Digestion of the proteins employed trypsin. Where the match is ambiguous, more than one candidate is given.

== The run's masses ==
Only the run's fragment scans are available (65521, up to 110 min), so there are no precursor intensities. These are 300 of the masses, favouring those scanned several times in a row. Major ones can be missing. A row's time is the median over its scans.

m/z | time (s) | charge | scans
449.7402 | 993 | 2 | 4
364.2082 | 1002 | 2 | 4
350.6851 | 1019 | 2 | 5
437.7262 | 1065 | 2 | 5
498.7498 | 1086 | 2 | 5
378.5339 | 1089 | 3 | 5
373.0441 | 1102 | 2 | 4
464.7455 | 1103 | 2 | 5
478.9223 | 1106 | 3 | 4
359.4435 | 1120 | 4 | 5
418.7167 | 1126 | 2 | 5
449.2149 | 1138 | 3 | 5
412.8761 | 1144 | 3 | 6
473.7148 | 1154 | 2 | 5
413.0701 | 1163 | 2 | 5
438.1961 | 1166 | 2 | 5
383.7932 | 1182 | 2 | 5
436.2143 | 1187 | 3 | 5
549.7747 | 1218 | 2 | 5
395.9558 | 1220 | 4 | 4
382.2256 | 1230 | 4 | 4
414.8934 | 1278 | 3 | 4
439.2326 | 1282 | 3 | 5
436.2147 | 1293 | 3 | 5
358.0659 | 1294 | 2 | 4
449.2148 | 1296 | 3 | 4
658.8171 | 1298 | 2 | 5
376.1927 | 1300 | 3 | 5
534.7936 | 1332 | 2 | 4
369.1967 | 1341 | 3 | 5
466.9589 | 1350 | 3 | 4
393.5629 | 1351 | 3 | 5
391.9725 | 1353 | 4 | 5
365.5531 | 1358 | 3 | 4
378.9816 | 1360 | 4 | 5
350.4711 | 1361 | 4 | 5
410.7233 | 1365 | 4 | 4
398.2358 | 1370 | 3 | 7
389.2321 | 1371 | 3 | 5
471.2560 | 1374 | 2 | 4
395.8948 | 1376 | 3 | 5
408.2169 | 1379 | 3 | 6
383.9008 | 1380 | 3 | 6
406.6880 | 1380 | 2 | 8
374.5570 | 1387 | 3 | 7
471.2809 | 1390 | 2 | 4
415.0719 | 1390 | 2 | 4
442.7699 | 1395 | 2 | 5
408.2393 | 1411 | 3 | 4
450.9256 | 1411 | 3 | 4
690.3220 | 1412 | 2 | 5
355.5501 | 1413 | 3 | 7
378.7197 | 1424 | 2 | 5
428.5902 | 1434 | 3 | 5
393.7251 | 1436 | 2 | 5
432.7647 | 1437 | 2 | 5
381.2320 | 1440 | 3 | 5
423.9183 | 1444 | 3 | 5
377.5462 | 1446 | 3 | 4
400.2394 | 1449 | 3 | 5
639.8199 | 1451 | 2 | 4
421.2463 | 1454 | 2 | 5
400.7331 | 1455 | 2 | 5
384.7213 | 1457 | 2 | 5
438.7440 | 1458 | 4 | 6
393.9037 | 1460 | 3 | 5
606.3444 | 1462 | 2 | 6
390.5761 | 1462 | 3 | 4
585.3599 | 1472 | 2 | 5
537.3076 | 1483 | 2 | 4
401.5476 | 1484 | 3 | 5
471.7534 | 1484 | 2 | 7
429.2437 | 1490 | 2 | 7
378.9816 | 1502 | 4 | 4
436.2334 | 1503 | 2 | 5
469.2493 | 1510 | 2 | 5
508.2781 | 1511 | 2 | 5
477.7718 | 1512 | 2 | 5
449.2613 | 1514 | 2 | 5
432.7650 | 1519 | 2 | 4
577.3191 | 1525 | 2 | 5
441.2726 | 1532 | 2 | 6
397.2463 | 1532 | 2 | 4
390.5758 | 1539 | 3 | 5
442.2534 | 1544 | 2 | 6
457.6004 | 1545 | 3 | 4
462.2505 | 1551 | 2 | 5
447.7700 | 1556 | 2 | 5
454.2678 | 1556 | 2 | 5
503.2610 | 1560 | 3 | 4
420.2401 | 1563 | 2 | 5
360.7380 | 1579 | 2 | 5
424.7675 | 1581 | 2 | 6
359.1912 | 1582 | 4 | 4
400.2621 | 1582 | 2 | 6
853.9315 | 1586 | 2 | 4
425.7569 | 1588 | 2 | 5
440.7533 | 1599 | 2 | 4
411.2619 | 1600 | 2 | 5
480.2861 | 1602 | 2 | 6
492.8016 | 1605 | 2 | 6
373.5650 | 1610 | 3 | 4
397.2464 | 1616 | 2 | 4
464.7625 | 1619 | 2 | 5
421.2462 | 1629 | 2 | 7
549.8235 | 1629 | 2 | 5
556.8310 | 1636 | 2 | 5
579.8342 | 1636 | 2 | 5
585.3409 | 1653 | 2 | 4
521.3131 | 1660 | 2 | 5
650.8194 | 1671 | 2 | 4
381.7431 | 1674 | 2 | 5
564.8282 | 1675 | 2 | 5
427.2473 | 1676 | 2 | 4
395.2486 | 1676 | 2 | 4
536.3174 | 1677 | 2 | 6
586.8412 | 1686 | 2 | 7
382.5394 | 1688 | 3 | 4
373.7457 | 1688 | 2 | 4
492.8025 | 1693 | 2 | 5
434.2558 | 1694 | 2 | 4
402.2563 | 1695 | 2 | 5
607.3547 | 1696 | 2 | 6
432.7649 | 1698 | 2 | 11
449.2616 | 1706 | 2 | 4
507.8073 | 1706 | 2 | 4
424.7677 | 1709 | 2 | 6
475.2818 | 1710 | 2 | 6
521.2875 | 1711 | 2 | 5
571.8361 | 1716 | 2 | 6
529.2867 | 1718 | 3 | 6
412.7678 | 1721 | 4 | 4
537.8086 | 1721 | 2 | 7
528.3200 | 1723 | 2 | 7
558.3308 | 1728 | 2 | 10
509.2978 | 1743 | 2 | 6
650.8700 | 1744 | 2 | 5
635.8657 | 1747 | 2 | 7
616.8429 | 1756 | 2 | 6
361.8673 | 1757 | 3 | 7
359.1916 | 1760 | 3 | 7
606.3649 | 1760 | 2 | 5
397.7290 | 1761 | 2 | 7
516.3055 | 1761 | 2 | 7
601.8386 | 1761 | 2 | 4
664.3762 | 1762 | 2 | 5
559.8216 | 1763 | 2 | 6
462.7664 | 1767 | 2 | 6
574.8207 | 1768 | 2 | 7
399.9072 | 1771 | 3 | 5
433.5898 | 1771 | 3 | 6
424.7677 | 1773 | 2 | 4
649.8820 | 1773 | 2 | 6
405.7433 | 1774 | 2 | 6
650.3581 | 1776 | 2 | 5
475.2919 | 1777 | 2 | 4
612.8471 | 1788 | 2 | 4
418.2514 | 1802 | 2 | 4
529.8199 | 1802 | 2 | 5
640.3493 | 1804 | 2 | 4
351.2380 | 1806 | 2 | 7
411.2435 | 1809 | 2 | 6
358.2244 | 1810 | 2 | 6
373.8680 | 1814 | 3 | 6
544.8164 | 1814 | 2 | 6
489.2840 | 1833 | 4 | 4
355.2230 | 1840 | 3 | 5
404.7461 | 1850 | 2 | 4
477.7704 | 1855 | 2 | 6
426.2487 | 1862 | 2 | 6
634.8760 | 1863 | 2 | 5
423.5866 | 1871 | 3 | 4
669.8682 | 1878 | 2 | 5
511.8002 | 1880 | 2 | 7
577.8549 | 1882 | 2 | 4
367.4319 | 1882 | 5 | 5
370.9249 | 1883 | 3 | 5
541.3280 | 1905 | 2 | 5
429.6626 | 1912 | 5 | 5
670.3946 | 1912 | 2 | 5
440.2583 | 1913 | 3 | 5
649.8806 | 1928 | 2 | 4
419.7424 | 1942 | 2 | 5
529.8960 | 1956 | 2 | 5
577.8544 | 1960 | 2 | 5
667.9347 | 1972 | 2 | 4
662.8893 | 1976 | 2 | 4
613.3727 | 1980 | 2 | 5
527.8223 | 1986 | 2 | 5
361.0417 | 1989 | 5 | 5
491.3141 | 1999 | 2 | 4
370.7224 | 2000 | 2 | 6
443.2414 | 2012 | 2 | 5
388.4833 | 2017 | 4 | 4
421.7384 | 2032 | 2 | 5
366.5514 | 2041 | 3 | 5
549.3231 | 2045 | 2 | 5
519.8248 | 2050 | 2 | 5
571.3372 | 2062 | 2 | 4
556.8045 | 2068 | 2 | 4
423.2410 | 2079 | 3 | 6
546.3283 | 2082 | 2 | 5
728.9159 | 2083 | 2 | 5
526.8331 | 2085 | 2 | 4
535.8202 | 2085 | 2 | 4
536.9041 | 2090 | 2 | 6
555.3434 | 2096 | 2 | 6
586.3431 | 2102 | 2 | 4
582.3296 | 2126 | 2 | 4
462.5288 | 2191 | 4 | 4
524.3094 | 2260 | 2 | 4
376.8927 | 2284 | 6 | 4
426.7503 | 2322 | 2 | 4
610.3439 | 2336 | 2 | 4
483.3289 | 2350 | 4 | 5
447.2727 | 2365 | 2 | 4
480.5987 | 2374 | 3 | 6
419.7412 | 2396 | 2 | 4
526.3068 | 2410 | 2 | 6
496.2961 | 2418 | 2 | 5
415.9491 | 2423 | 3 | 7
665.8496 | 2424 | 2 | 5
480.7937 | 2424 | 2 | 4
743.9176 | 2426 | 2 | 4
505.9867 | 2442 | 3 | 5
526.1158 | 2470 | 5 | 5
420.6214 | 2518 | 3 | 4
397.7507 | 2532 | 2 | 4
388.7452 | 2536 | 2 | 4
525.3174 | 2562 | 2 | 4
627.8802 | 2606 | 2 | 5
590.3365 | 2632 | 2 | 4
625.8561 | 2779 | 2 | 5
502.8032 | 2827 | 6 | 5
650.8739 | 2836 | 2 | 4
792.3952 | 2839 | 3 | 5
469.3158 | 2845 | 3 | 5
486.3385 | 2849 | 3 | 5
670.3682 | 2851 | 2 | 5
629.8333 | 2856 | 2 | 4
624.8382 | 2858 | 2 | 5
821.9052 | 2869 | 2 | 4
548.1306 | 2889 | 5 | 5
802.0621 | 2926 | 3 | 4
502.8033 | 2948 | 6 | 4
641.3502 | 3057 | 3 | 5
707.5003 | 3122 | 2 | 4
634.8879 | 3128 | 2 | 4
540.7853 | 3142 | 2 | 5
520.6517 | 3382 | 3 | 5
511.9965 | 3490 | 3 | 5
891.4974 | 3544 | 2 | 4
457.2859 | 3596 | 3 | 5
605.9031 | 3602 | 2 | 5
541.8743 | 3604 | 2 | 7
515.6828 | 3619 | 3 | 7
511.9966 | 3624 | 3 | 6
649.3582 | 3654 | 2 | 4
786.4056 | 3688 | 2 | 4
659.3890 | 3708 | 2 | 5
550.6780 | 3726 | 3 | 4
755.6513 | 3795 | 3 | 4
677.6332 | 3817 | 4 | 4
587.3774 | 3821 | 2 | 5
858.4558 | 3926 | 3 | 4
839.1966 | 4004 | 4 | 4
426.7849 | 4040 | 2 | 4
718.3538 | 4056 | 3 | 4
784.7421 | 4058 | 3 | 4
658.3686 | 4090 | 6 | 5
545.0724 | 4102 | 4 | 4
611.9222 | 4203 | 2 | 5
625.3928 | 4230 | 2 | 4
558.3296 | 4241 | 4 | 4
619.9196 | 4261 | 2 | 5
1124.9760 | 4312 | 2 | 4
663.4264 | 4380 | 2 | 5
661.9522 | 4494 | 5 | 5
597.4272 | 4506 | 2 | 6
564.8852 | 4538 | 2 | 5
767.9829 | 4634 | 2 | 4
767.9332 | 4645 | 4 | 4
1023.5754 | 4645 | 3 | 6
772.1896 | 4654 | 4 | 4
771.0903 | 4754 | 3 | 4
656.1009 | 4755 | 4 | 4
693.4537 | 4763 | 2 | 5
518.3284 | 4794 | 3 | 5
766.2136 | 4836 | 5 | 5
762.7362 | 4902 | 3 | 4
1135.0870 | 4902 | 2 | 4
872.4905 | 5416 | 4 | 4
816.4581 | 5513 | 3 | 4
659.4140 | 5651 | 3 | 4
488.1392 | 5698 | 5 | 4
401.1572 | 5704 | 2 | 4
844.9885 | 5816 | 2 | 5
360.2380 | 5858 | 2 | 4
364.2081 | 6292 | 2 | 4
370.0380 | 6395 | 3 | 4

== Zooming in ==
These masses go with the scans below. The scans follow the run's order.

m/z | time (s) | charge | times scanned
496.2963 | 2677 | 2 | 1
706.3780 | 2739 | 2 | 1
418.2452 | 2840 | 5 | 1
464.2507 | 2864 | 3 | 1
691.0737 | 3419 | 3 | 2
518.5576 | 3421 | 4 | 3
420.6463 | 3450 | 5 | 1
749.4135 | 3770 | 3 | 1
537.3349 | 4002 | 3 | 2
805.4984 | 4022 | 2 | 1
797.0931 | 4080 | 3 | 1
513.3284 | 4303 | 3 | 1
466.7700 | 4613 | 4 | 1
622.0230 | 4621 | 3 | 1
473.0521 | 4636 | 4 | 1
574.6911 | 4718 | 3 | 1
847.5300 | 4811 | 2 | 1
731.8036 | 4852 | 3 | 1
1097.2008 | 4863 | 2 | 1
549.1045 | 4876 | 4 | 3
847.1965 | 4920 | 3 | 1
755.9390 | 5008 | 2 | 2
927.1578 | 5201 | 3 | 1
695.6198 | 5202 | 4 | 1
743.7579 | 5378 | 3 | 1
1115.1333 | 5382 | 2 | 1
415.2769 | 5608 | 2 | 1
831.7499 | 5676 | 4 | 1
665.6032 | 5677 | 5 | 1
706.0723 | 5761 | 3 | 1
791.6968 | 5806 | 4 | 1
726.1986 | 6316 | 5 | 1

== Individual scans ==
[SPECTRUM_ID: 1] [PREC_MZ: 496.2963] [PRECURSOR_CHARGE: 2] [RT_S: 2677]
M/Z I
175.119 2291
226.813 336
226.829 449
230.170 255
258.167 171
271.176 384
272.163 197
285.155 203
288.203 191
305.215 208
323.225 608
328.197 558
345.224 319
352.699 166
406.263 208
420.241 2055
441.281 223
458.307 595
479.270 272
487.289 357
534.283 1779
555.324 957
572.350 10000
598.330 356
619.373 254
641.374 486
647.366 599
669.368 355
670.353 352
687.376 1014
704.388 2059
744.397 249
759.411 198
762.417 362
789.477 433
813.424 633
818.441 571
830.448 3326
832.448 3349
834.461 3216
Interpreted peaks: 175.119 y1, 288.203 y2, 345.224 y3, 572.350 y6, 420.241 b1, 647.366 b4, 704.388 b5, 271.176 y2-NH3, 328.197 y3-NH3, 555.324 y6-NH3, 619.373 a4, 487.289 parent-H2O^2+, 285.155 int VGAG, 305.215 cleaved tag
Proposed peptides:
1) [+304.2071]-DVGAGLR, probability 40%
2) other, probability 60%

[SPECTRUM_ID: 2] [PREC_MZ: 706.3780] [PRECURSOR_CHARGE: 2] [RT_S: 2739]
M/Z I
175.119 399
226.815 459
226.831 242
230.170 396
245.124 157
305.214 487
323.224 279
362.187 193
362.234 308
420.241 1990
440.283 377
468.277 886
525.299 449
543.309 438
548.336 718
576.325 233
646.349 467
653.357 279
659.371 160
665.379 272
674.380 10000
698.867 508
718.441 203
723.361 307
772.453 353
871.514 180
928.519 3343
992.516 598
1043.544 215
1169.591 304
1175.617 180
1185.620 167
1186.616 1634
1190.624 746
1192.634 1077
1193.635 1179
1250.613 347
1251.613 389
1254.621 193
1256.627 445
Interpreted peaks: 175.119 y1, 992.516 y9, 420.241 b1, 576.325 b3, 723.361 b4, 245.124 y2-NH3, 928.519 y9-CH4SO, 659.371 b4-CH4SO, 772.453 b5-CH4SO, 871.514 b6-CH4SO, 548.336 a3, 674.380 parent-CH4SO^2+, 305.214 cleaved tag
Proposed peptides:
1) [+304.2071]-N[+0.9840]GVM[+15.9949]IVNTSR, probability 40%
2) other, probability 60%

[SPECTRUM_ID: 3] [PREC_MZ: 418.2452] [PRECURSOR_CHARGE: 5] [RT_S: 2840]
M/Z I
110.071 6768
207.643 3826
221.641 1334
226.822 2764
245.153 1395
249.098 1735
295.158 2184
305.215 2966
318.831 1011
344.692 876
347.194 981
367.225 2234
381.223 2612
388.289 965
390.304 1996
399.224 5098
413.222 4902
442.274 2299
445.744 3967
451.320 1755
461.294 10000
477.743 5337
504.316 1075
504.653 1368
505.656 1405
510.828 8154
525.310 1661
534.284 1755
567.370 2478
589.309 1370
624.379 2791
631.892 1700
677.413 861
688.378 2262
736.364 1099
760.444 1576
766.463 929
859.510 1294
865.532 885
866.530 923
Interpreted peaks: 451.320 y1, 461.294 y5^2+, 510.828 y6^2+, 567.370 y7^2+, 631.892 y8^2+, 442.274 b1, 221.641 b1^2+, 589.309 b2, 295.158 b2^2+, 688.378 b3, 344.692 b3^2+, 413.222 b4^2+, 477.743 b5^2+, 318.831 b5^3+, 534.284 b6^2+, 525.310 b2-CH4SO, 624.379 b3-CH4SO, 110.071 immonium H, 305.215 cleaved tag
Proposed peptides:
1) [+304.2071]-HM[+15.9949]VHELVSNLRK[+304.2071], probability 99%

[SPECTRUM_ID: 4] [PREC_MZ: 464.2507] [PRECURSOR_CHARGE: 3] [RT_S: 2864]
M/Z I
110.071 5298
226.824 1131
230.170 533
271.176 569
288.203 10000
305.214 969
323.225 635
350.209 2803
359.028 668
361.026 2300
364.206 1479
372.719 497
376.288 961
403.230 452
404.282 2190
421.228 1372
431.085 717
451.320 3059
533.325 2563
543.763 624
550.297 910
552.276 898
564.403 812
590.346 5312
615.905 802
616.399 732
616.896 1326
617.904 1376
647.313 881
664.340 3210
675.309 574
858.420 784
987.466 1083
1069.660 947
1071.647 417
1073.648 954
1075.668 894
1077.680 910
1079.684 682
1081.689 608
Interpreted peaks: 288.203 y2, 403.230 y3, 550.297 y4, 664.340 y5, 858.420 y7, 987.466 y8, 404.282 b1, 533.325 b2, 590.346 b3, 364.206 b4^2+, 421.228 b5^2+, 552.276 b7^2+, 271.176 y2-NH3, 647.313 y5-NH3, 543.763 b7-NH3^2+, 376.288 a1, 110.071 immonium H, 305.214 cleaved tag
Proposed peptides:
1) [+304.2071]-VEGHNFDIR, probability 99%

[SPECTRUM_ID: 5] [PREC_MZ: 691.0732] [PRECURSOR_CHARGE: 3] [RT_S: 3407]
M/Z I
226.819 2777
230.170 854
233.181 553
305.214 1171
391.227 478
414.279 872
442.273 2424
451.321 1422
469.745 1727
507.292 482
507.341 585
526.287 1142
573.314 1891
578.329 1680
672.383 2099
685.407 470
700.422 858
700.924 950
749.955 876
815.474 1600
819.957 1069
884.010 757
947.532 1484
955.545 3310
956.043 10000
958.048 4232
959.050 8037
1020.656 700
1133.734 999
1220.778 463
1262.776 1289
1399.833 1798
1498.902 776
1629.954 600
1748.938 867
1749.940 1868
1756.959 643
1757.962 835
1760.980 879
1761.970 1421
Against scan 3, the neutral mass is about 15.99 Da lighter. Shared peaks include scan 3's b1 and y1. Shifted by that mass, divided by the ion's charge: that scan's b2 to 573.314, b3 to 672.383, b5^2+ to 469.745, b6^2+ to 526.287.
Interpreted peaks: 451.321 y1, 1020.656 y6, 1133.734 y7, 1262.776 y8, 1399.833 y9, 700.422 y9^2+, 1498.902 y10, 749.955 y10^2+, 1629.954 y11, 815.474 y11^2+, 442.273 b1, 573.314 b2, 672.383 b3, 469.745 b5^2+, 526.287 b6^2+, 414.279 a1, 305.214 cleaved tag, 700.924 y9^2+ isotope
Proposed peptides:
1) [+304.2071]-HMVHELVSNLRK[+304.2071], probability 99%

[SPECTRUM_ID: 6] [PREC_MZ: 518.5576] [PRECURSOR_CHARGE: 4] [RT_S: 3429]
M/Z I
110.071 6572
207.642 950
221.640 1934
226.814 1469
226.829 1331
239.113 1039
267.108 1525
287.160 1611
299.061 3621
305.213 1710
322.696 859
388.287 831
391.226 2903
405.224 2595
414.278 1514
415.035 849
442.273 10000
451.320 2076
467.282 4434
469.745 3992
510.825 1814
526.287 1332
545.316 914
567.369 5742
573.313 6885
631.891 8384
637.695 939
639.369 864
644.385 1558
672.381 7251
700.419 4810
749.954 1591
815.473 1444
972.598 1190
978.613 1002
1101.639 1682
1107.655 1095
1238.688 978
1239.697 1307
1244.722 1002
Same neutral mass as scan 5, at another charge and at about the same time. The peaks in common include that scan's b2, b3, b5^2+, b6^2+, y1, y9^2+, y10^2+ and y11^2+.
Interpreted peaks: 451.320 y1, 510.825 y6^2+, 567.369 y7^2+, 631.891 y8^2+, 700.419 y9^2+, 467.282 y9^3+, 749.954 y10^2+, 815.473 y11^2+, 442.273 b1, 221.640 b1^2+, 573.313 b2, 287.160 b2^2+, 672.381 b3, 405.224 b4^2+, 469.745 b5^2+, 526.287 b6^2+, 414.278 a1, 545.316 a2, 644.385 a3, 239.113 int HE-CO, 267.108 int HE, 110.071 immonium H, 305.213 cleaved tag
Proposed peptides:
1) [+304.2071]-HMVHELVSNLRK[+304.2071], probability 99%

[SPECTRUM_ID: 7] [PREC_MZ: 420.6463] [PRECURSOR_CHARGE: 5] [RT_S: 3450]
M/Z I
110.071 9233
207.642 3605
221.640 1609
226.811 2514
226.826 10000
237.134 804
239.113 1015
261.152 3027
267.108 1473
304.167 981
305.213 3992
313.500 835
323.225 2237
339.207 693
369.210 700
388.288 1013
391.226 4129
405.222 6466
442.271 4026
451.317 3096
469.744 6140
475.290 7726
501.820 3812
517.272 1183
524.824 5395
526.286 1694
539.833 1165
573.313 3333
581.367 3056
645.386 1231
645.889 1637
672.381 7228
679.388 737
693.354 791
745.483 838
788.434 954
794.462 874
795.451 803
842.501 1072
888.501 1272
Compared with scan 6, the neutral mass is about 27.99 Da heavier. Shared peaks include scan 6's b1, b1^2+, b2, b3, b4^2+, b5^2+, b6^2+ and y1. Moved by the same mass, divided by the ion's charge: that scan's y6^2+ to 524.824, y7^2+ to 581.367, y8^2+ to 645.889.
Interpreted peaks: 451.317 y1, 475.290 y5^2+, 524.824 y6^2+, 581.367 y7^2+, 645.889 y8^2+, 442.271 b1, 221.640 b1^2+, 573.313 b2, 672.381 b3, 405.222 b4^2+, 469.744 b5^2+, 313.500 b5^3+, 526.286 b6^2+, 237.134 int VH, 239.113 int HE-CO, 267.108 int HE, 110.071 immonium H, 305.213 cleaved tag
Proposed peptides:
1) [+304.2071]-HMVHELVS[+27.9949]NLRK[+304.2071], probability 85%
2) other, probability 15%

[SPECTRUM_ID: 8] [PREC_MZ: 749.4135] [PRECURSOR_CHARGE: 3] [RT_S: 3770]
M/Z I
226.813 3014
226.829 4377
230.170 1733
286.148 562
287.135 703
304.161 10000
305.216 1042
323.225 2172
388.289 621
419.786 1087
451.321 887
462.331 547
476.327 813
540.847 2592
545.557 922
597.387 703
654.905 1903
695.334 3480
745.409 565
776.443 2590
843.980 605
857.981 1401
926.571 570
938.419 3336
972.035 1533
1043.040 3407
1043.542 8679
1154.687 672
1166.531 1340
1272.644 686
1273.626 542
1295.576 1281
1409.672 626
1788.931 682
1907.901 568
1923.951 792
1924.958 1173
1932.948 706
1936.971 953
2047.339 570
Interpreted peaks: 304.161 y2, 695.334 y5, 938.419 y7, 1166.531 y9, 1295.576 y10, 419.786 b2^2+, 476.327 b3^2+, 540.847 b4^2+, 597.387 b5^2+, 654.905 b6^2+, 776.443 b8^2+, 857.981 b9^2+, 972.035 b11^2+, 286.148 y2-H2O, 287.135 y2-NH3, 305.216 cleaved tag
Proposed peptides:
1) [+304.2071]-TK[+304.2071]IELDQDYIDER, probability 99%

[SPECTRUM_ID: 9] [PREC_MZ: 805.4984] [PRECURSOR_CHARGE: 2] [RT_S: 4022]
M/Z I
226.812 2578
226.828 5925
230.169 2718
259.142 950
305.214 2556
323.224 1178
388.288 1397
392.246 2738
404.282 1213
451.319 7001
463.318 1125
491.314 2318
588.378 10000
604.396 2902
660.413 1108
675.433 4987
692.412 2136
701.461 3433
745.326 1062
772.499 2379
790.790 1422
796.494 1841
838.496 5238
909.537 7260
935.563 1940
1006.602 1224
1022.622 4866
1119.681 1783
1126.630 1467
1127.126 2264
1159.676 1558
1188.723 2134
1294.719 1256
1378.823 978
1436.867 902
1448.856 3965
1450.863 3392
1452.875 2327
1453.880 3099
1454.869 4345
Interpreted peaks: 451.319 y1, 588.378 y2, 701.461 y3, 772.499 y4, 935.563 y5, 1006.602 y6, 1119.681 y7, 392.246 b1, 491.314 b2, 604.396 b3, 675.433 b4, 838.496 b5, 909.537 b6, 1022.622 b7, 1159.676 b8, 463.318 a2, 796.494 parent-H2O^2+, 305.214 cleaved tag
Proposed peptides:
1) [+304.2071]-SVLAYAIHK[+304.2071], probability 99%

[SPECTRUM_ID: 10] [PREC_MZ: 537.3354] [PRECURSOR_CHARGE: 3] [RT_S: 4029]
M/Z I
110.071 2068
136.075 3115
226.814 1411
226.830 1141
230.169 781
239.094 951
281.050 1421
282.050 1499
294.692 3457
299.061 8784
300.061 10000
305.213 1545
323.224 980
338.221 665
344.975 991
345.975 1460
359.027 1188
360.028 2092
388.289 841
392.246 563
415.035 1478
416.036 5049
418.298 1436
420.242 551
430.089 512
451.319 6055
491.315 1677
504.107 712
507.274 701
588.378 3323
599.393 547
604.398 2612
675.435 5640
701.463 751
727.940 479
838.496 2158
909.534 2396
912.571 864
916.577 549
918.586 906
Same neutral mass as scan 9, in a different charge state and at about the same time. The peaks in common include that scan's b2, b3, b4, b5, b6, y1, y2 and y3.
Interpreted peaks: 451.319 y1, 588.378 y2, 294.692 y2^2+, 701.463 y3, 392.246 b1, 491.315 b2, 604.398 b3, 675.435 b4, 838.496 b5, 909.534 b6, 110.071 immonium H, 136.075 immonium Y, 305.213 cleaved tag
Proposed peptides:
1) [+304.2071]-SVLAYAIHK[+304.2071], probability 99%

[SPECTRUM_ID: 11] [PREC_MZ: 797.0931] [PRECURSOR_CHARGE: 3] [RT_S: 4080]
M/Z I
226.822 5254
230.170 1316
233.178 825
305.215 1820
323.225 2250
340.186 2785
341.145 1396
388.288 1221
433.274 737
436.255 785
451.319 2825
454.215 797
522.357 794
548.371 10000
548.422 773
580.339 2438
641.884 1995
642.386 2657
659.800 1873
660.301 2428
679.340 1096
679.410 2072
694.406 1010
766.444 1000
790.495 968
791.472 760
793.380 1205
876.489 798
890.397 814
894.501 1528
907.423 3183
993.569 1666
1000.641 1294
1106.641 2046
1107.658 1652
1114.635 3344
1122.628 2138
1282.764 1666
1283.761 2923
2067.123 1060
Interpreted peaks: 451.319 y1, 548.371 y2, 790.495 y4, 1000.641 y6, 436.255 b1, 679.340 b3, 793.380 b4, 907.423 b5, 890.397 b5-NH3, 340.186 int PIE, 341.145 int NPE, 305.215 cleaved tag
Proposed peptides:
1) [+304.2071]-MNENNPENAAPIEIPK[+304.2071], probability 99%

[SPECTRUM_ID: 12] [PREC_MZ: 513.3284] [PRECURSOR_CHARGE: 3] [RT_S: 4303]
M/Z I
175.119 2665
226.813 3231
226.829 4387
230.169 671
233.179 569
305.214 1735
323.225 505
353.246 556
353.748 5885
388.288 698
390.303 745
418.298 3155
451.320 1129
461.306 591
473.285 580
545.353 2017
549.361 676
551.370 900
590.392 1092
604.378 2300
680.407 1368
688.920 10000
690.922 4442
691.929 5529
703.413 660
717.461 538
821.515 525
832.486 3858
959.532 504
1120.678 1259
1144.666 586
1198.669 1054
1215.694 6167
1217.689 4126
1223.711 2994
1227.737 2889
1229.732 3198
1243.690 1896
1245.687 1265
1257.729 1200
Interpreted peaks: 175.119 y1, 353.748 y3^2+, 821.515 y4, 1120.678 y6, 418.298 b1, 604.378 b2, 717.461 b3, 832.486 b4, 590.392 y2-NH3, 390.303 a1, 305.214 cleaved tag
Proposed peptides:
1) [+304.2071]-LWLDVK[+304.2071]R, probability 98%

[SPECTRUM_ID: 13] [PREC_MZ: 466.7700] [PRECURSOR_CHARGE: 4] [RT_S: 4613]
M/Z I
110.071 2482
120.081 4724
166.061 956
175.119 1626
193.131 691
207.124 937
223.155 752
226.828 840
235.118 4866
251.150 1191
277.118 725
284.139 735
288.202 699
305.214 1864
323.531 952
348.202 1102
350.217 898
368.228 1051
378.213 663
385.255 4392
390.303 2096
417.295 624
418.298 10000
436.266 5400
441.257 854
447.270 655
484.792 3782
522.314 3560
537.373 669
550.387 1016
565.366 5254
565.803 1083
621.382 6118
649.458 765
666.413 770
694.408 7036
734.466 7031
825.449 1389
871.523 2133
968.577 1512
Interpreted peaks: 175.119 y1, 288.202 y2, 385.255 y3, 193.131 y3^2+, 522.314 y4, 621.382 y5, 734.466 y6, 871.523 y7, 436.266 y7^2+, 968.577 y8, 484.792 y8^2+, 323.531 y8^3+, 418.298 b1, 565.366 b2, 694.408 b3, 825.449 b4, 565.803 b7^2+, 368.228 y3-NH3, 390.303 a1, 537.373 a2, 666.413 a3, 207.124 int PH-CO, 223.155 int HL-CO, 235.118 int PH, 251.150 int HL, 277.118 int FE, 348.202 int PHL, 350.217 int HLV, 447.270 int PHLV, 110.071 immonium H, 120.081 immonium F, 305.214 cleaved tag
Proposed peptides:
1) [+304.2071]-LFEMAPHLVHPLR, probability 99%

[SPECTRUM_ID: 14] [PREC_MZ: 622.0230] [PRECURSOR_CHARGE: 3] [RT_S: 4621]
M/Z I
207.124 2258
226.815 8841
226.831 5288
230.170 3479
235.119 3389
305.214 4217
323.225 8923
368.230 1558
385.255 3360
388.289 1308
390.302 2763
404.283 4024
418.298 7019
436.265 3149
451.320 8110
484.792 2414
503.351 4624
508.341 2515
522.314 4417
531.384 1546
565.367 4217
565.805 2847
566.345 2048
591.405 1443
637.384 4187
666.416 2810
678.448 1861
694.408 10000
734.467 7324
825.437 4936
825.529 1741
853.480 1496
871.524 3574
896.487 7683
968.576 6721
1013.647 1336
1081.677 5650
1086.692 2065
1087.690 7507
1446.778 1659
Same neutral mass as scan 13, at another charge and at about the same time. Shared peaks include scan 13's b7^2+, y3, y4, y6, y7, y7^2+, y8 and y8^2+.
Interpreted peaks: 385.255 y3, 522.314 y4, 734.467 y6, 871.524 y7, 436.265 y7^2+, 968.576 y8, 484.792 y8^2+, 1446.778 y12, 418.298 b1, 565.367 b2, 694.408 b3, 896.487 b5, 565.805 b7^2+, 368.230 y3-NH3, 390.302 a1, 666.416 a3, 207.124 int PH-CO, 235.119 int PH, 305.214 cleaved tag
Proposed peptides:
1) [+304.2071]-LFEMAPHLVHPLR, probability 99%

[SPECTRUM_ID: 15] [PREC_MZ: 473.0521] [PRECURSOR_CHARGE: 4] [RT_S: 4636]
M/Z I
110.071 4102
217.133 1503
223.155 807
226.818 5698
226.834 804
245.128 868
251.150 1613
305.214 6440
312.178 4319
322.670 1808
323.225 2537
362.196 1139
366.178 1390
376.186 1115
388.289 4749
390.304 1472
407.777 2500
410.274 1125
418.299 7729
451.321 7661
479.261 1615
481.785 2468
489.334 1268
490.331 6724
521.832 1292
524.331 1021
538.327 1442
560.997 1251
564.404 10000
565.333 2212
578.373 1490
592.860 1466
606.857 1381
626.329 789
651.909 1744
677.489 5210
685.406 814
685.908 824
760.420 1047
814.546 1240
Interpreted peaks: 451.321 y1, 564.404 y2, 677.489 y3, 814.546 y4, 407.777 y4^2+, 521.832 y6^2+, 578.373 y7^2+, 651.909 y8^2+, 490.331 b2, 481.785 b6^2+, 538.327 b7^2+, 606.857 b8^2+, 217.133 int PF-CO, 223.155 int LH-CO, 245.128 int PF, 251.150 int LH, 366.178 int DLH, 376.186 int FID, 479.261 int IDLH, 110.071 immonium H, 305.214 cleaved tag
Proposed peptides:
1) K[+304.2071]GPFIDLHLLK[+304.2071], probability 90%
2) [+304.2071]-KGPFIDLHLLK[+304.2071], probability 10%
These differ only in where the modification sits.

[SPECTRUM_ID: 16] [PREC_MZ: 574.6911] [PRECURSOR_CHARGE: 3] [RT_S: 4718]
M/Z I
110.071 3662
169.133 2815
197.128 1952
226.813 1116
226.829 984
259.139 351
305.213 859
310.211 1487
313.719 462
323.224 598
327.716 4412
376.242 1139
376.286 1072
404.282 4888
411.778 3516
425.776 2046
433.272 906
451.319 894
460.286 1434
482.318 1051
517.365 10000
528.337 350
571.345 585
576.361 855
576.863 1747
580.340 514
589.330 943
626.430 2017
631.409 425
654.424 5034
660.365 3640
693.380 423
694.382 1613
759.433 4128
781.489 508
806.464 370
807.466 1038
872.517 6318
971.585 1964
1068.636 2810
Interpreted peaks: 460.286 y4, 589.330 y5, 660.365 y6, 759.433 y7, 872.517 y8, 971.585 y9, 1068.636 y10, 404.282 b1, 517.365 b2, 654.424 b3, 327.716 b3^2+, 376.242 b4^2+, 425.776 b5^2+, 482.318 b6^2+, 259.139 y2-NH3, 376.286 a1, 626.430 a3, 169.133 int PV-CO, 197.128 int PV, 310.211 int PVL, 110.071 immonium H, 305.213 cleaved tag
Proposed peptides:
1) [+304.2071]-VLHPVLVAEALTR, probability 99%

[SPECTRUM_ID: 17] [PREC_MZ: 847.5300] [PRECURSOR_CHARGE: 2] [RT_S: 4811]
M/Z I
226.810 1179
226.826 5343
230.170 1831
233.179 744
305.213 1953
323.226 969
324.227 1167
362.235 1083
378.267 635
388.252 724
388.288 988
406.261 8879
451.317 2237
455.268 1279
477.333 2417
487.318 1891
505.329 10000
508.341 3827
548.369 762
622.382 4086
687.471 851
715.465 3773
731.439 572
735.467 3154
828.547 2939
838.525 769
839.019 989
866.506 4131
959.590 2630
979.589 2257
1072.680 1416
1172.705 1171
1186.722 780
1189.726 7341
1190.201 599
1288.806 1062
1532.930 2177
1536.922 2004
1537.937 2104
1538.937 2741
Interpreted peaks: 451.317 y1, 508.341 y2, 622.382 y3, 735.467 y4, 866.506 y5, 979.589 y6, 1189.726 y8, 1288.806 y9, 406.261 b1, 505.329 b2, 715.465 b4, 828.547 b5, 959.590 b6, 1072.680 b7, 1186.722 b8, 1172.705 y8-NH3, 487.318 b2-H2O, 378.267 a1, 477.333 a2, 687.471 a4, 838.525 parent-H2O^2+, 839.019 parent-NH3^2+, 324.227 int PII, 455.268 int PIIM, 305.213 cleaved tag
Proposed peptides:
1) [+304.2071]-TVPIIMINGK[+304.2071], probability 99%

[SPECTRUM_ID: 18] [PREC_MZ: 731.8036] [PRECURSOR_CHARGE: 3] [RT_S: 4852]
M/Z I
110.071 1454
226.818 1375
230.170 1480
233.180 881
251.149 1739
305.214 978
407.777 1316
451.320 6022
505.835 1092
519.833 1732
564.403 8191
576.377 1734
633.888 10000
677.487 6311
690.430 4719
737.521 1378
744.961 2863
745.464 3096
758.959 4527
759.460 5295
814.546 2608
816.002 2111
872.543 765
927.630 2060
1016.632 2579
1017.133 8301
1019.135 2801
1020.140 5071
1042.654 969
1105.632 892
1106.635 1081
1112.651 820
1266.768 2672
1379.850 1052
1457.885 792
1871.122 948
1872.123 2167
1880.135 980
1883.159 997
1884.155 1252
Relative to scan 15, this peptide measures about 304.21 Da heavier. Shared peaks include scan 15's y1, y2, y3, y4 and y4^2+. Shifted by that mass, divided by the ion's charge: that scan's b6^2+ to 633.888, b7^2+ to 690.430, b8^2+ to 758.959.
Interpreted peaks: 451.320 y1, 564.403 y2, 677.487 y3, 814.546 y4, 407.777 y4^2+, 927.630 y5, 1042.654 y6, 737.521 b1, 519.833 b4^2+, 576.377 b5^2+, 1266.768 b6, 633.888 b6^2+, 1379.850 b7, 690.430 b7^2+, 758.959 b8^2+, 251.149 int LH, 110.071 immonium H, 305.214 cleaved tag, 759.460 b8^2+ isotope
Proposed peptides:
1) [+304.2071]-K[+304.2071]GPFIDLHLLK[+304.2071], probability 99%

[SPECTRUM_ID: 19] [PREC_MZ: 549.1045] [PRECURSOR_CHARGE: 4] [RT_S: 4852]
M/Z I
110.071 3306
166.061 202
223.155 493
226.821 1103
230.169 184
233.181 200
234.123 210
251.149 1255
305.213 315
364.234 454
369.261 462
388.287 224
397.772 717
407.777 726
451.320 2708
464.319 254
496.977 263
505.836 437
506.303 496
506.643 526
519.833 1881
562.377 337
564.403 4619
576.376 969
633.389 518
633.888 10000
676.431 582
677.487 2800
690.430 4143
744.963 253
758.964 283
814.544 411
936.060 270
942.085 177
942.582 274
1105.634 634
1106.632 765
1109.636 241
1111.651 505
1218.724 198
The same neutral mass as scan 18, at another charge and at about the same time. The peaks in common include that scan's b6^2+, b7^2+, b8^2+, y1, y2, y3, y4 and y4^2+.
Interpreted peaks: 451.320 y1, 564.403 y2, 677.487 y3, 814.544 y4, 407.777 y4^2+, 464.319 y5^2+, 369.261 b1^2+, 397.772 b2^2+, 519.833 b4^2+, 576.376 b5^2+, 633.888 b6^2+, 690.430 b7^2+, 758.964 b8^2+, 506.303 b8^3+, 223.155 int LH-CO, 251.149 int LH, 364.234 int LHL, 110.071 immonium H, 305.213 cleaved tag, 506.643 b8^3+ isotope
Proposed peptides:
1) [+304.2071]-K[+304.2071]GPFIDLHLLK[+304.2071], probability 99%

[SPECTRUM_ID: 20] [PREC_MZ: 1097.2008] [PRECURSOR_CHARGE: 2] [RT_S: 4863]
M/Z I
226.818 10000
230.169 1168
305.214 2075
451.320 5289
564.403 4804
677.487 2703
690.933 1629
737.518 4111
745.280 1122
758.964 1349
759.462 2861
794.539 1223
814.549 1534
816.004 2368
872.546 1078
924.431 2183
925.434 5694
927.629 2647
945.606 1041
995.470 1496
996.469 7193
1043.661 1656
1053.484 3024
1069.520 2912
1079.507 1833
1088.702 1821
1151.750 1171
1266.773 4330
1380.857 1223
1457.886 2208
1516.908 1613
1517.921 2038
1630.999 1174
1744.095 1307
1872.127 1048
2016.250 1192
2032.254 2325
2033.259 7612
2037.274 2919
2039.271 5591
The same neutral mass as scan 19, at another charge and at about the same time. Recurring here: that scan's b8^2+, y1, y2, y3 and y4.
Interpreted peaks: 451.320 y1, 564.403 y2, 677.487 y3, 814.549 y4, 927.629 y5, 737.518 b1, 794.539 b2, 1151.750 b5, 1266.773 b6, 1516.908 b8, 758.964 b8^2+, 1088.702 parent-NH3^2+, 305.214 cleaved tag, 1517.921 b8 isotope
Proposed peptides:
1) [+304.2071]-K[+304.2071]GPFIDLHLLK[+304.2071], probability 99%

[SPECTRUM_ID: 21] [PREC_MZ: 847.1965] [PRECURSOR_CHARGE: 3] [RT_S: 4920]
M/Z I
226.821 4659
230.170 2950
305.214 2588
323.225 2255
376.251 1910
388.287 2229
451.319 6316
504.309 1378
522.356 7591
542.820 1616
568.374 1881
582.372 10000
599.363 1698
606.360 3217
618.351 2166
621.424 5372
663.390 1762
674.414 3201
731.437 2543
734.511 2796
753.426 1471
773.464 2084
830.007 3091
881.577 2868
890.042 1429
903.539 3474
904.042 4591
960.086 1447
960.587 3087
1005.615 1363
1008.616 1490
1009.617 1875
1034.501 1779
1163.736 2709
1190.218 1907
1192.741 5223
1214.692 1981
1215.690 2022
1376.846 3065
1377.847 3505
Interpreted peaks: 451.319 y1, 522.356 y2, 621.424 y3, 734.511 y4, 881.577 y5, 1376.846 y10, 376.251 b1, 504.309 b2, 618.351 b3, 731.437 b4, 1163.736 b5, 582.372 b5^2+, 674.414 b7^2+, 773.464 b9^2+, 830.007 b10^2+, 903.539 b11^2+, 960.086 b12^2+, 1009.617 b13^2+, 305.214 cleaved tag, 904.042 b11^2+ isotope, 960.587 b12^2+ isotope, 1377.847 y10 isotope
Proposed peptides:
1) [+304.2071]-AQNLK[+304.2071]PSPTLFLVAK[+304.2071], probability 99%

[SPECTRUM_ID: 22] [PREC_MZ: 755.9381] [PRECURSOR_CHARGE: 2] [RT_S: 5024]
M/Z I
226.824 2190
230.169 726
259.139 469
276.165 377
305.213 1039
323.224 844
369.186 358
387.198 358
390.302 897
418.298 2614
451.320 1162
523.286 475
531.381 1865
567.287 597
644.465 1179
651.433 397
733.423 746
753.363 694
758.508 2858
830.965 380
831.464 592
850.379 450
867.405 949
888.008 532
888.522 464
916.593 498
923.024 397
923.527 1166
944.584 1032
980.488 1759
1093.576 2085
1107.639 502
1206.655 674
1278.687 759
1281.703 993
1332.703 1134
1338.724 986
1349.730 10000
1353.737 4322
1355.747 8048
Interpreted peaks: 276.165 y2, 567.287 y4, 753.363 y5, 867.405 y6, 980.488 y7, 1093.576 y8, 418.298 b1, 531.381 b2, 644.465 b3, 758.508 b4, 944.584 b5, 1107.639 b6, 259.139 y2-NH3, 387.198 y3-NH3, 850.379 y6-NH3, 390.302 a1, 916.593 a5, 305.213 cleaved tag
Proposed peptides:
1) [+304.2071]-LILNWYQTR, probability 99%

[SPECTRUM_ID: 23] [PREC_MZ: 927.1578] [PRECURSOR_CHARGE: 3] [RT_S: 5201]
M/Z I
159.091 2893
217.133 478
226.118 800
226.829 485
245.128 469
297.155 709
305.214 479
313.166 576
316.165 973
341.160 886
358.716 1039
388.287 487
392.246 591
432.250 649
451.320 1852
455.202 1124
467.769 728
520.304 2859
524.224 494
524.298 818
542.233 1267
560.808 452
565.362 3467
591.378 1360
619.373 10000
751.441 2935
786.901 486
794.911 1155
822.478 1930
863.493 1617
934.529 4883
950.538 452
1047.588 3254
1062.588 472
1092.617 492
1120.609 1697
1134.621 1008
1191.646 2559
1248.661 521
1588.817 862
Interpreted peaks: 451.320 y1, 565.362 y2, 751.441 y3, 822.478 y4, 950.538 y5, 1047.588 y6, 524.298 y6^2+, 1134.621 y7, 1248.661 y8, 1588.817 y11, 794.911 y11^2+, 392.246 b1, 520.304 b2, 619.373 b3, 863.493 b5, 934.529 b6, 1120.609 b7, 1191.646 b8, 591.378 a3, 1092.617 a7, 217.133 int PF-CO, 226.118 int PQ, 245.128 int PF, 297.155 int PQA, 316.165 int PFA, 341.160 int PGW, 455.202 int PGWN, 542.233 int PGWNS, 159.091 immonium W, 305.214 cleaved tag
Proposed peptides:
1) [+304.2071]-SQVPFAWAPGWNSPQAWNK[+304.2071], probability 99%

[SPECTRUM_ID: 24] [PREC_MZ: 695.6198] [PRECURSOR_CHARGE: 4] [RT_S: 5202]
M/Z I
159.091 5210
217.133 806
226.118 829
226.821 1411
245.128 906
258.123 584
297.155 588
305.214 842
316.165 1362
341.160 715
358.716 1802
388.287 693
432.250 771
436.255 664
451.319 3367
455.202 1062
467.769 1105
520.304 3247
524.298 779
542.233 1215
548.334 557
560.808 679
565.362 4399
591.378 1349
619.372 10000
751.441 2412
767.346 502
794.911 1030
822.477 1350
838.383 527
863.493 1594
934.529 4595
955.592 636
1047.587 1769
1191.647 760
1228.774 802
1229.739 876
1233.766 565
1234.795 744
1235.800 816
The same neutral mass as scan 23, in a different charge state and at about the same time. Shared peaks include scan 23's b8, y1, y2, y3, y4, y6, y6^2+ and y11^2+.
Interpreted peaks: 451.319 y1, 565.362 y2, 751.441 y3, 822.477 y4, 1047.587 y6, 524.298 y6^2+, 794.911 y11^2+, 520.304 b2, 619.372 b3, 863.493 b5, 934.529 b6, 1191.647 b8, 548.334 y2-NH3, 591.378 a3, 217.133 int PF-CO, 226.118 int PQ, 245.128 int PF, 258.123 int AW, 297.155 int PQA, 316.165 int PFA, 341.160 int PGW, 455.202 int PGWN, 542.233 int PGWNS, 159.091 immonium W, 305.214 cleaved tag
Proposed peptides:
1) [+304.2071]-SQVPFAWAPGWNSPQAWNK[+304.2071], probability 99%

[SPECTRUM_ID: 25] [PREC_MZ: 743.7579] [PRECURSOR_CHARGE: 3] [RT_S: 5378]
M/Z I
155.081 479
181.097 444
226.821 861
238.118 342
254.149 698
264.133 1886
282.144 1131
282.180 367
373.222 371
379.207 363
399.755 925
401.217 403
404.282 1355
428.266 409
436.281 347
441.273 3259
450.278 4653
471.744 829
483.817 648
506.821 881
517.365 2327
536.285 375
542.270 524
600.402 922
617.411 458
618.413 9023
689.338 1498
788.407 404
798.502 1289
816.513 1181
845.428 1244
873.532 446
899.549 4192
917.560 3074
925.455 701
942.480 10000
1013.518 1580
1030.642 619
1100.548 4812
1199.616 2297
Interpreted peaks: 379.207 y3, 542.270 y4, 689.338 y5, 788.407 y6, 845.428 y7, 942.480 y8, 471.744 y8^2+, 1013.518 y9, 1100.548 y10, 1199.616 y11, 404.282 b1, 517.365 b2, 618.413 b3, 816.513 b5, 917.560 b6, 1030.642 b7, 925.455 y8-NH3, 600.402 b3-H2O, 798.502 b5-H2O, 899.549 b6-H2O, 155.081 int PG, 254.149 int PGV, 401.217 int PGVF
Proposed peptides:
1) [+304.2071]-VITPTTIVSAPGVFYFGR, probability 99%

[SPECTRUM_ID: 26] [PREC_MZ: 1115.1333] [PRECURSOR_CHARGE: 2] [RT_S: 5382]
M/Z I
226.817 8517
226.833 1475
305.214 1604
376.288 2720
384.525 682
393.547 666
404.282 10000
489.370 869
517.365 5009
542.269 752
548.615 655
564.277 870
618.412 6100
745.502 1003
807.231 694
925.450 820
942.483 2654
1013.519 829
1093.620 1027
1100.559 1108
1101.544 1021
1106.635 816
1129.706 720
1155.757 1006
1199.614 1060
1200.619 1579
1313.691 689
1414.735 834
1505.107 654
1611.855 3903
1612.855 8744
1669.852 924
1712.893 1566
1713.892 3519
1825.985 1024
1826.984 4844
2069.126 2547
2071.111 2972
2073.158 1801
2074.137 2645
The same neutral mass as scan 25, in a different charge state and at about the same time. Recurring here: that scan's b1, b2, b3, y4, y8, y9, y10 and y11.
Interpreted peaks: 542.269 y4, 942.483 y8, 1013.519 y9, 1100.559 y10, 1199.614 y11, 1611.855 y15, 1712.893 y16, 1825.985 y17, 404.282 b1, 517.365 b2, 618.412 b3, 1129.706 b8, 925.450 y8-NH3, 376.288 a1, 489.370 a2, 564.277 int PGVFY, 305.214 cleaved tag
Proposed peptides:
1) [+304.2071]-VITPTTIVSAPGVFYFGR, probability 90%

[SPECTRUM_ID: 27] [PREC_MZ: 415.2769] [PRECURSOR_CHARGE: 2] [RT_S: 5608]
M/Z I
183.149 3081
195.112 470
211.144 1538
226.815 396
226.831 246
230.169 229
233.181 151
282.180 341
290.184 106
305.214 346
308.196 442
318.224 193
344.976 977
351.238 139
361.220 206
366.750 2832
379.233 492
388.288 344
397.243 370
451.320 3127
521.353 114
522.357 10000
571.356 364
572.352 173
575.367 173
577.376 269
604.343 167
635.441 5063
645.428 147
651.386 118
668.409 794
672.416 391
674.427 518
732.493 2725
Interpreted peaks: none
Proposed peptides: unknown

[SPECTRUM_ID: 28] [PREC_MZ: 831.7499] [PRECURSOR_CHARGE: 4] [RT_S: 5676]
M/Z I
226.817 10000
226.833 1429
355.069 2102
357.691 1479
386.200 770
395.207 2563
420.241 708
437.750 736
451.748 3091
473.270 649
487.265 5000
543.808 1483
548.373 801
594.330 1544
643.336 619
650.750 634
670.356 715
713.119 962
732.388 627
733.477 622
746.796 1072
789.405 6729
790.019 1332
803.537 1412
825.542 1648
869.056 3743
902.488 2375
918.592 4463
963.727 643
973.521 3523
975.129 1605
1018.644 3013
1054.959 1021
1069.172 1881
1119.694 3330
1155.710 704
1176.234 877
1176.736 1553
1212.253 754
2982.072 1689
Interpreted peaks: 803.537 y4, 733.477 y7^2+, 790.019 y8^2+, 825.542 y9^2+, 869.056 y10^2+, 918.592 y11^2+, 975.129 y12^2+, 1018.644 y13^2+, 1069.172 y14^2+, 713.119 y14^3+, 1119.694 y15^2+, 746.796 y15^3+, 1176.234 y16^2+, 420.241 b1, 732.388 b5, 789.405 b6, 902.488 b7, 973.521 b8, 643.336 b4-H2O, 1176.736 y16^2+ isotope
Proposed peptides:
1) [+304.2071]-DGPSAGIALTTSIVSAIMK[+304.2071]VPVK[+304.2071]R, probability 99%

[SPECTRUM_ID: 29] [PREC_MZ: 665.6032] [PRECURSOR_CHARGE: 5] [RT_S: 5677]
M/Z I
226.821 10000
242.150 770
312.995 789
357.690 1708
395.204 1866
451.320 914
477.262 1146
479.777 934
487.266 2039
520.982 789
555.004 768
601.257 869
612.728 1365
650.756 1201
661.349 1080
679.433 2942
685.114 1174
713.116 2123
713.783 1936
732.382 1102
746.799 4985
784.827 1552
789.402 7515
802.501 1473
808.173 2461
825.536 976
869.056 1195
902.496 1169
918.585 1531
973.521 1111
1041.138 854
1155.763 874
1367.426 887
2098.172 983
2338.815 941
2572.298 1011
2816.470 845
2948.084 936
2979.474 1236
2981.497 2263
Same neutral mass as scan 28, in a different charge state and at about the same time. Shared peaks include that scan's b6, b7, b8, y9^2+, y10^2+, y11^2+, y14^3+ and y15^3+.
Interpreted peaks: 825.536 y9^2+, 869.056 y10^2+, 918.585 y11^2+, 612.728 y11^3+, 679.433 y13^3+, 713.116 y14^3+, 746.799 y15^3+, 808.173 y17^3+, 477.262 b2, 661.349 b4, 732.382 b5, 789.402 b6, 902.496 b7, 973.521 b8, 242.150 int AGI
Proposed peptides:
1) [+304.2071]-DGPSAGIALTTSIVSAIMK[+304.2071]VPVK[+304.2071]R, probability 99%

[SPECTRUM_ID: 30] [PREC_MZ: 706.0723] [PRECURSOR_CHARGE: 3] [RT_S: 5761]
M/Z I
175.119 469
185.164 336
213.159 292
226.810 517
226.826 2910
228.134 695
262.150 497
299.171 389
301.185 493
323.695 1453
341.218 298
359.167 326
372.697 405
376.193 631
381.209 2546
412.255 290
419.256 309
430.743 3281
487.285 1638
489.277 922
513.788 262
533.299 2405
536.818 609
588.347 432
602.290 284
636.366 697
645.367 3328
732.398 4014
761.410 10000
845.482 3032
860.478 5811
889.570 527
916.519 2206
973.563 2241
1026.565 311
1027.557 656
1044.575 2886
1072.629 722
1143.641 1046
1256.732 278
Interpreted peaks: 175.119 y1, 262.150 y2, 376.193 y3, 489.277 y4, 588.347 y5, 645.367 y6, 732.398 y7, 845.482 y8, 916.519 y9, 1044.575 y10, 1143.641 y11, 1256.732 y12, 419.256 b2, 533.299 b3, 761.410 b5, 860.478 b6, 973.563 b7, 1072.629 b8, 359.167 y3-NH3, 1026.565 y10-H2O, 1027.557 y10-NH3, 513.788 y10-H2O^2+, 185.164 int VL-CO, 213.159 int VL, 228.134 int NI, 299.171 int VQA, 341.218 int LVQ, 412.255 int LVQA
Proposed peptides:
1) [+304.2071]-GGNIDVLVQALSGVLNSR, probability 99%

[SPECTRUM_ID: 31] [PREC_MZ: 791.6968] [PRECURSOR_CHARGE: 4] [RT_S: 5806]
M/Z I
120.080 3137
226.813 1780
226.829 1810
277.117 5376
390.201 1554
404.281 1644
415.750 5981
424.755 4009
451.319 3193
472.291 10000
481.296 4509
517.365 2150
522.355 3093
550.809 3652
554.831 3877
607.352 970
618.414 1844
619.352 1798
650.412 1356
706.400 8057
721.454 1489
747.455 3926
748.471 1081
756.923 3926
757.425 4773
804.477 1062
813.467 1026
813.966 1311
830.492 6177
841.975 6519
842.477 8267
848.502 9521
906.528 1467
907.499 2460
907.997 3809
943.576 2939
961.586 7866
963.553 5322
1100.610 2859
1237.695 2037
Interpreted peaks: 451.319 y1, 522.355 y2, 650.412 y3, 721.454 y4, 906.528 y6, 963.553 y7, 1100.610 y8, 550.809 y8^2+, 607.352 y9^2+, 706.400 y11^2+, 756.923 y12^2+, 813.467 y13^2+, 841.975 y14^2+, 907.499 y15^2+, 404.281 b1, 517.365 b2, 618.414 b3, 747.455 b4, 848.502 b5, 961.586 b6, 1237.695 b8, 830.492 b5-H2O, 943.576 b6-H2O, 277.117 int FE, 390.201 int IFE, 120.080 immonium F, 757.425 y12^2+ isotope, 813.966 y13^2+ isotope, 842.477 y14^2+ isotope, 907.997 y15^2+ isotope
Proposed peptides:
1) [+304.2071]-VLTETIFELMGITPTLHGGQAQAK[+304.2071], probability 99%

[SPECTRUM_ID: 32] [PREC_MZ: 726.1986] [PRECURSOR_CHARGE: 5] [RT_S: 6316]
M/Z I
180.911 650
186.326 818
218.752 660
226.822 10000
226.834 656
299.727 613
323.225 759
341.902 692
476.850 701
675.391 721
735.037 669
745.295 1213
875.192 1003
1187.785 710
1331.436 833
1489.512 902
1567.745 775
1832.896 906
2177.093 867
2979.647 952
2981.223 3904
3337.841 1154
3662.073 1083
Interpreted peaks: none
Proposed peptides: unassigned

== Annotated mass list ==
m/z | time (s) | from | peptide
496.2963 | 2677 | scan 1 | [+304.2071]-DVGAGLR (only a guess)
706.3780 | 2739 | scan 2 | [+304.2071]-N[+0.9840]GVM[+15.9949]IVNTSR (only a guess)
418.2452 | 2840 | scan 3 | [+304.2071]-HM[+15.9949]VHELVSNLRK[+304.2071]
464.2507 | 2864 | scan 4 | [+304.2071]-VEGHNFDIR
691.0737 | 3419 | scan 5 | [+304.2071]-HMVHELVSNLRK[+304.2071]
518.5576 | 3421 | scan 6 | [+304.2071]-HMVHELVSNLRK[+304.2071]
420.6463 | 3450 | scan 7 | [+304.2071]-HMVHELVS[+27.9949]NLRK[+304.2071]
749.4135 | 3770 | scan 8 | [+304.2071]-TK[+304.2071]IELDQDYIDER
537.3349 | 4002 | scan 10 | [+304.2071]-SVLAYAIHK[+304.2071]
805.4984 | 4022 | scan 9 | [+304.2071]-SVLAYAIHK[+304.2071]
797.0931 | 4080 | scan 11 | [+304.2071]-MNENNPENAAPIEIPK[+304.2071]
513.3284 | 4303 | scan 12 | [+304.2071]-LWLDVK[+304.2071]R
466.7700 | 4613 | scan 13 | [+304.2071]-LFEMAPHLVHPLR
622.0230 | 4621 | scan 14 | [+304.2071]-LFEMAPHLVHPLR
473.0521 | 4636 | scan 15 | K[+304.2071]GPFIDLHLLK[+304.2071] (site uncertain)
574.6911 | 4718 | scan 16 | [+304.2071]-VLHPVLVAEALTR
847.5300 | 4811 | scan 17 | [+304.2071]-TVPIIMINGK[+304.2071]
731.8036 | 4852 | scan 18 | [+304.2071]-K[+304.2071]GPFIDLHLLK[+304.2071]
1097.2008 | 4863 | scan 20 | [+304.2071]-K[+304.2071]GPFIDLHLLK[+304.2071]
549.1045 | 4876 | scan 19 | [+304.2071]-K[+304.2071]GPFIDLHLLK[+304.2071]
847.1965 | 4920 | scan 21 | [+304.2071]-AQNLK[+304.2071]PSPTLFLVAK[+304.2071]
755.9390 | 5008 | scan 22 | [+304.2071]-LILNWYQTR
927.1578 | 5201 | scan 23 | [+304.2071]-SQVPFAWAPGWNSPQAWNK[+304.2071]
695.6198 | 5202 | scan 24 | [+304.2071]-SQVPFAWAPGWNSPQAWNK[+304.2071]
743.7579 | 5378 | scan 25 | [+304.2071]-VITPTTIVSAPGVFYFGR
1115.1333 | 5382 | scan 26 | [+304.2071]-VITPTTIVSAPGVFYFGR
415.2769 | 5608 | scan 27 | unknown
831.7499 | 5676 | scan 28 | [+304.2071]-DGPSAGIALTTSIVSAIMK[+304.2071]VPVK[+304.2071]R
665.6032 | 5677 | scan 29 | [+304.2071]-DGPSAGIALTTSIVSAIMK[+304.2071]VPVK[+304.2071]R
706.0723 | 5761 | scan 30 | [+304.2071]-GGNIDVLVQALSGVLNSR
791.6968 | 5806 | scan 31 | [+304.2071]-VLTETIFELMGITPTLHGGQAQAK[+304.2071]
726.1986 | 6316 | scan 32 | unknown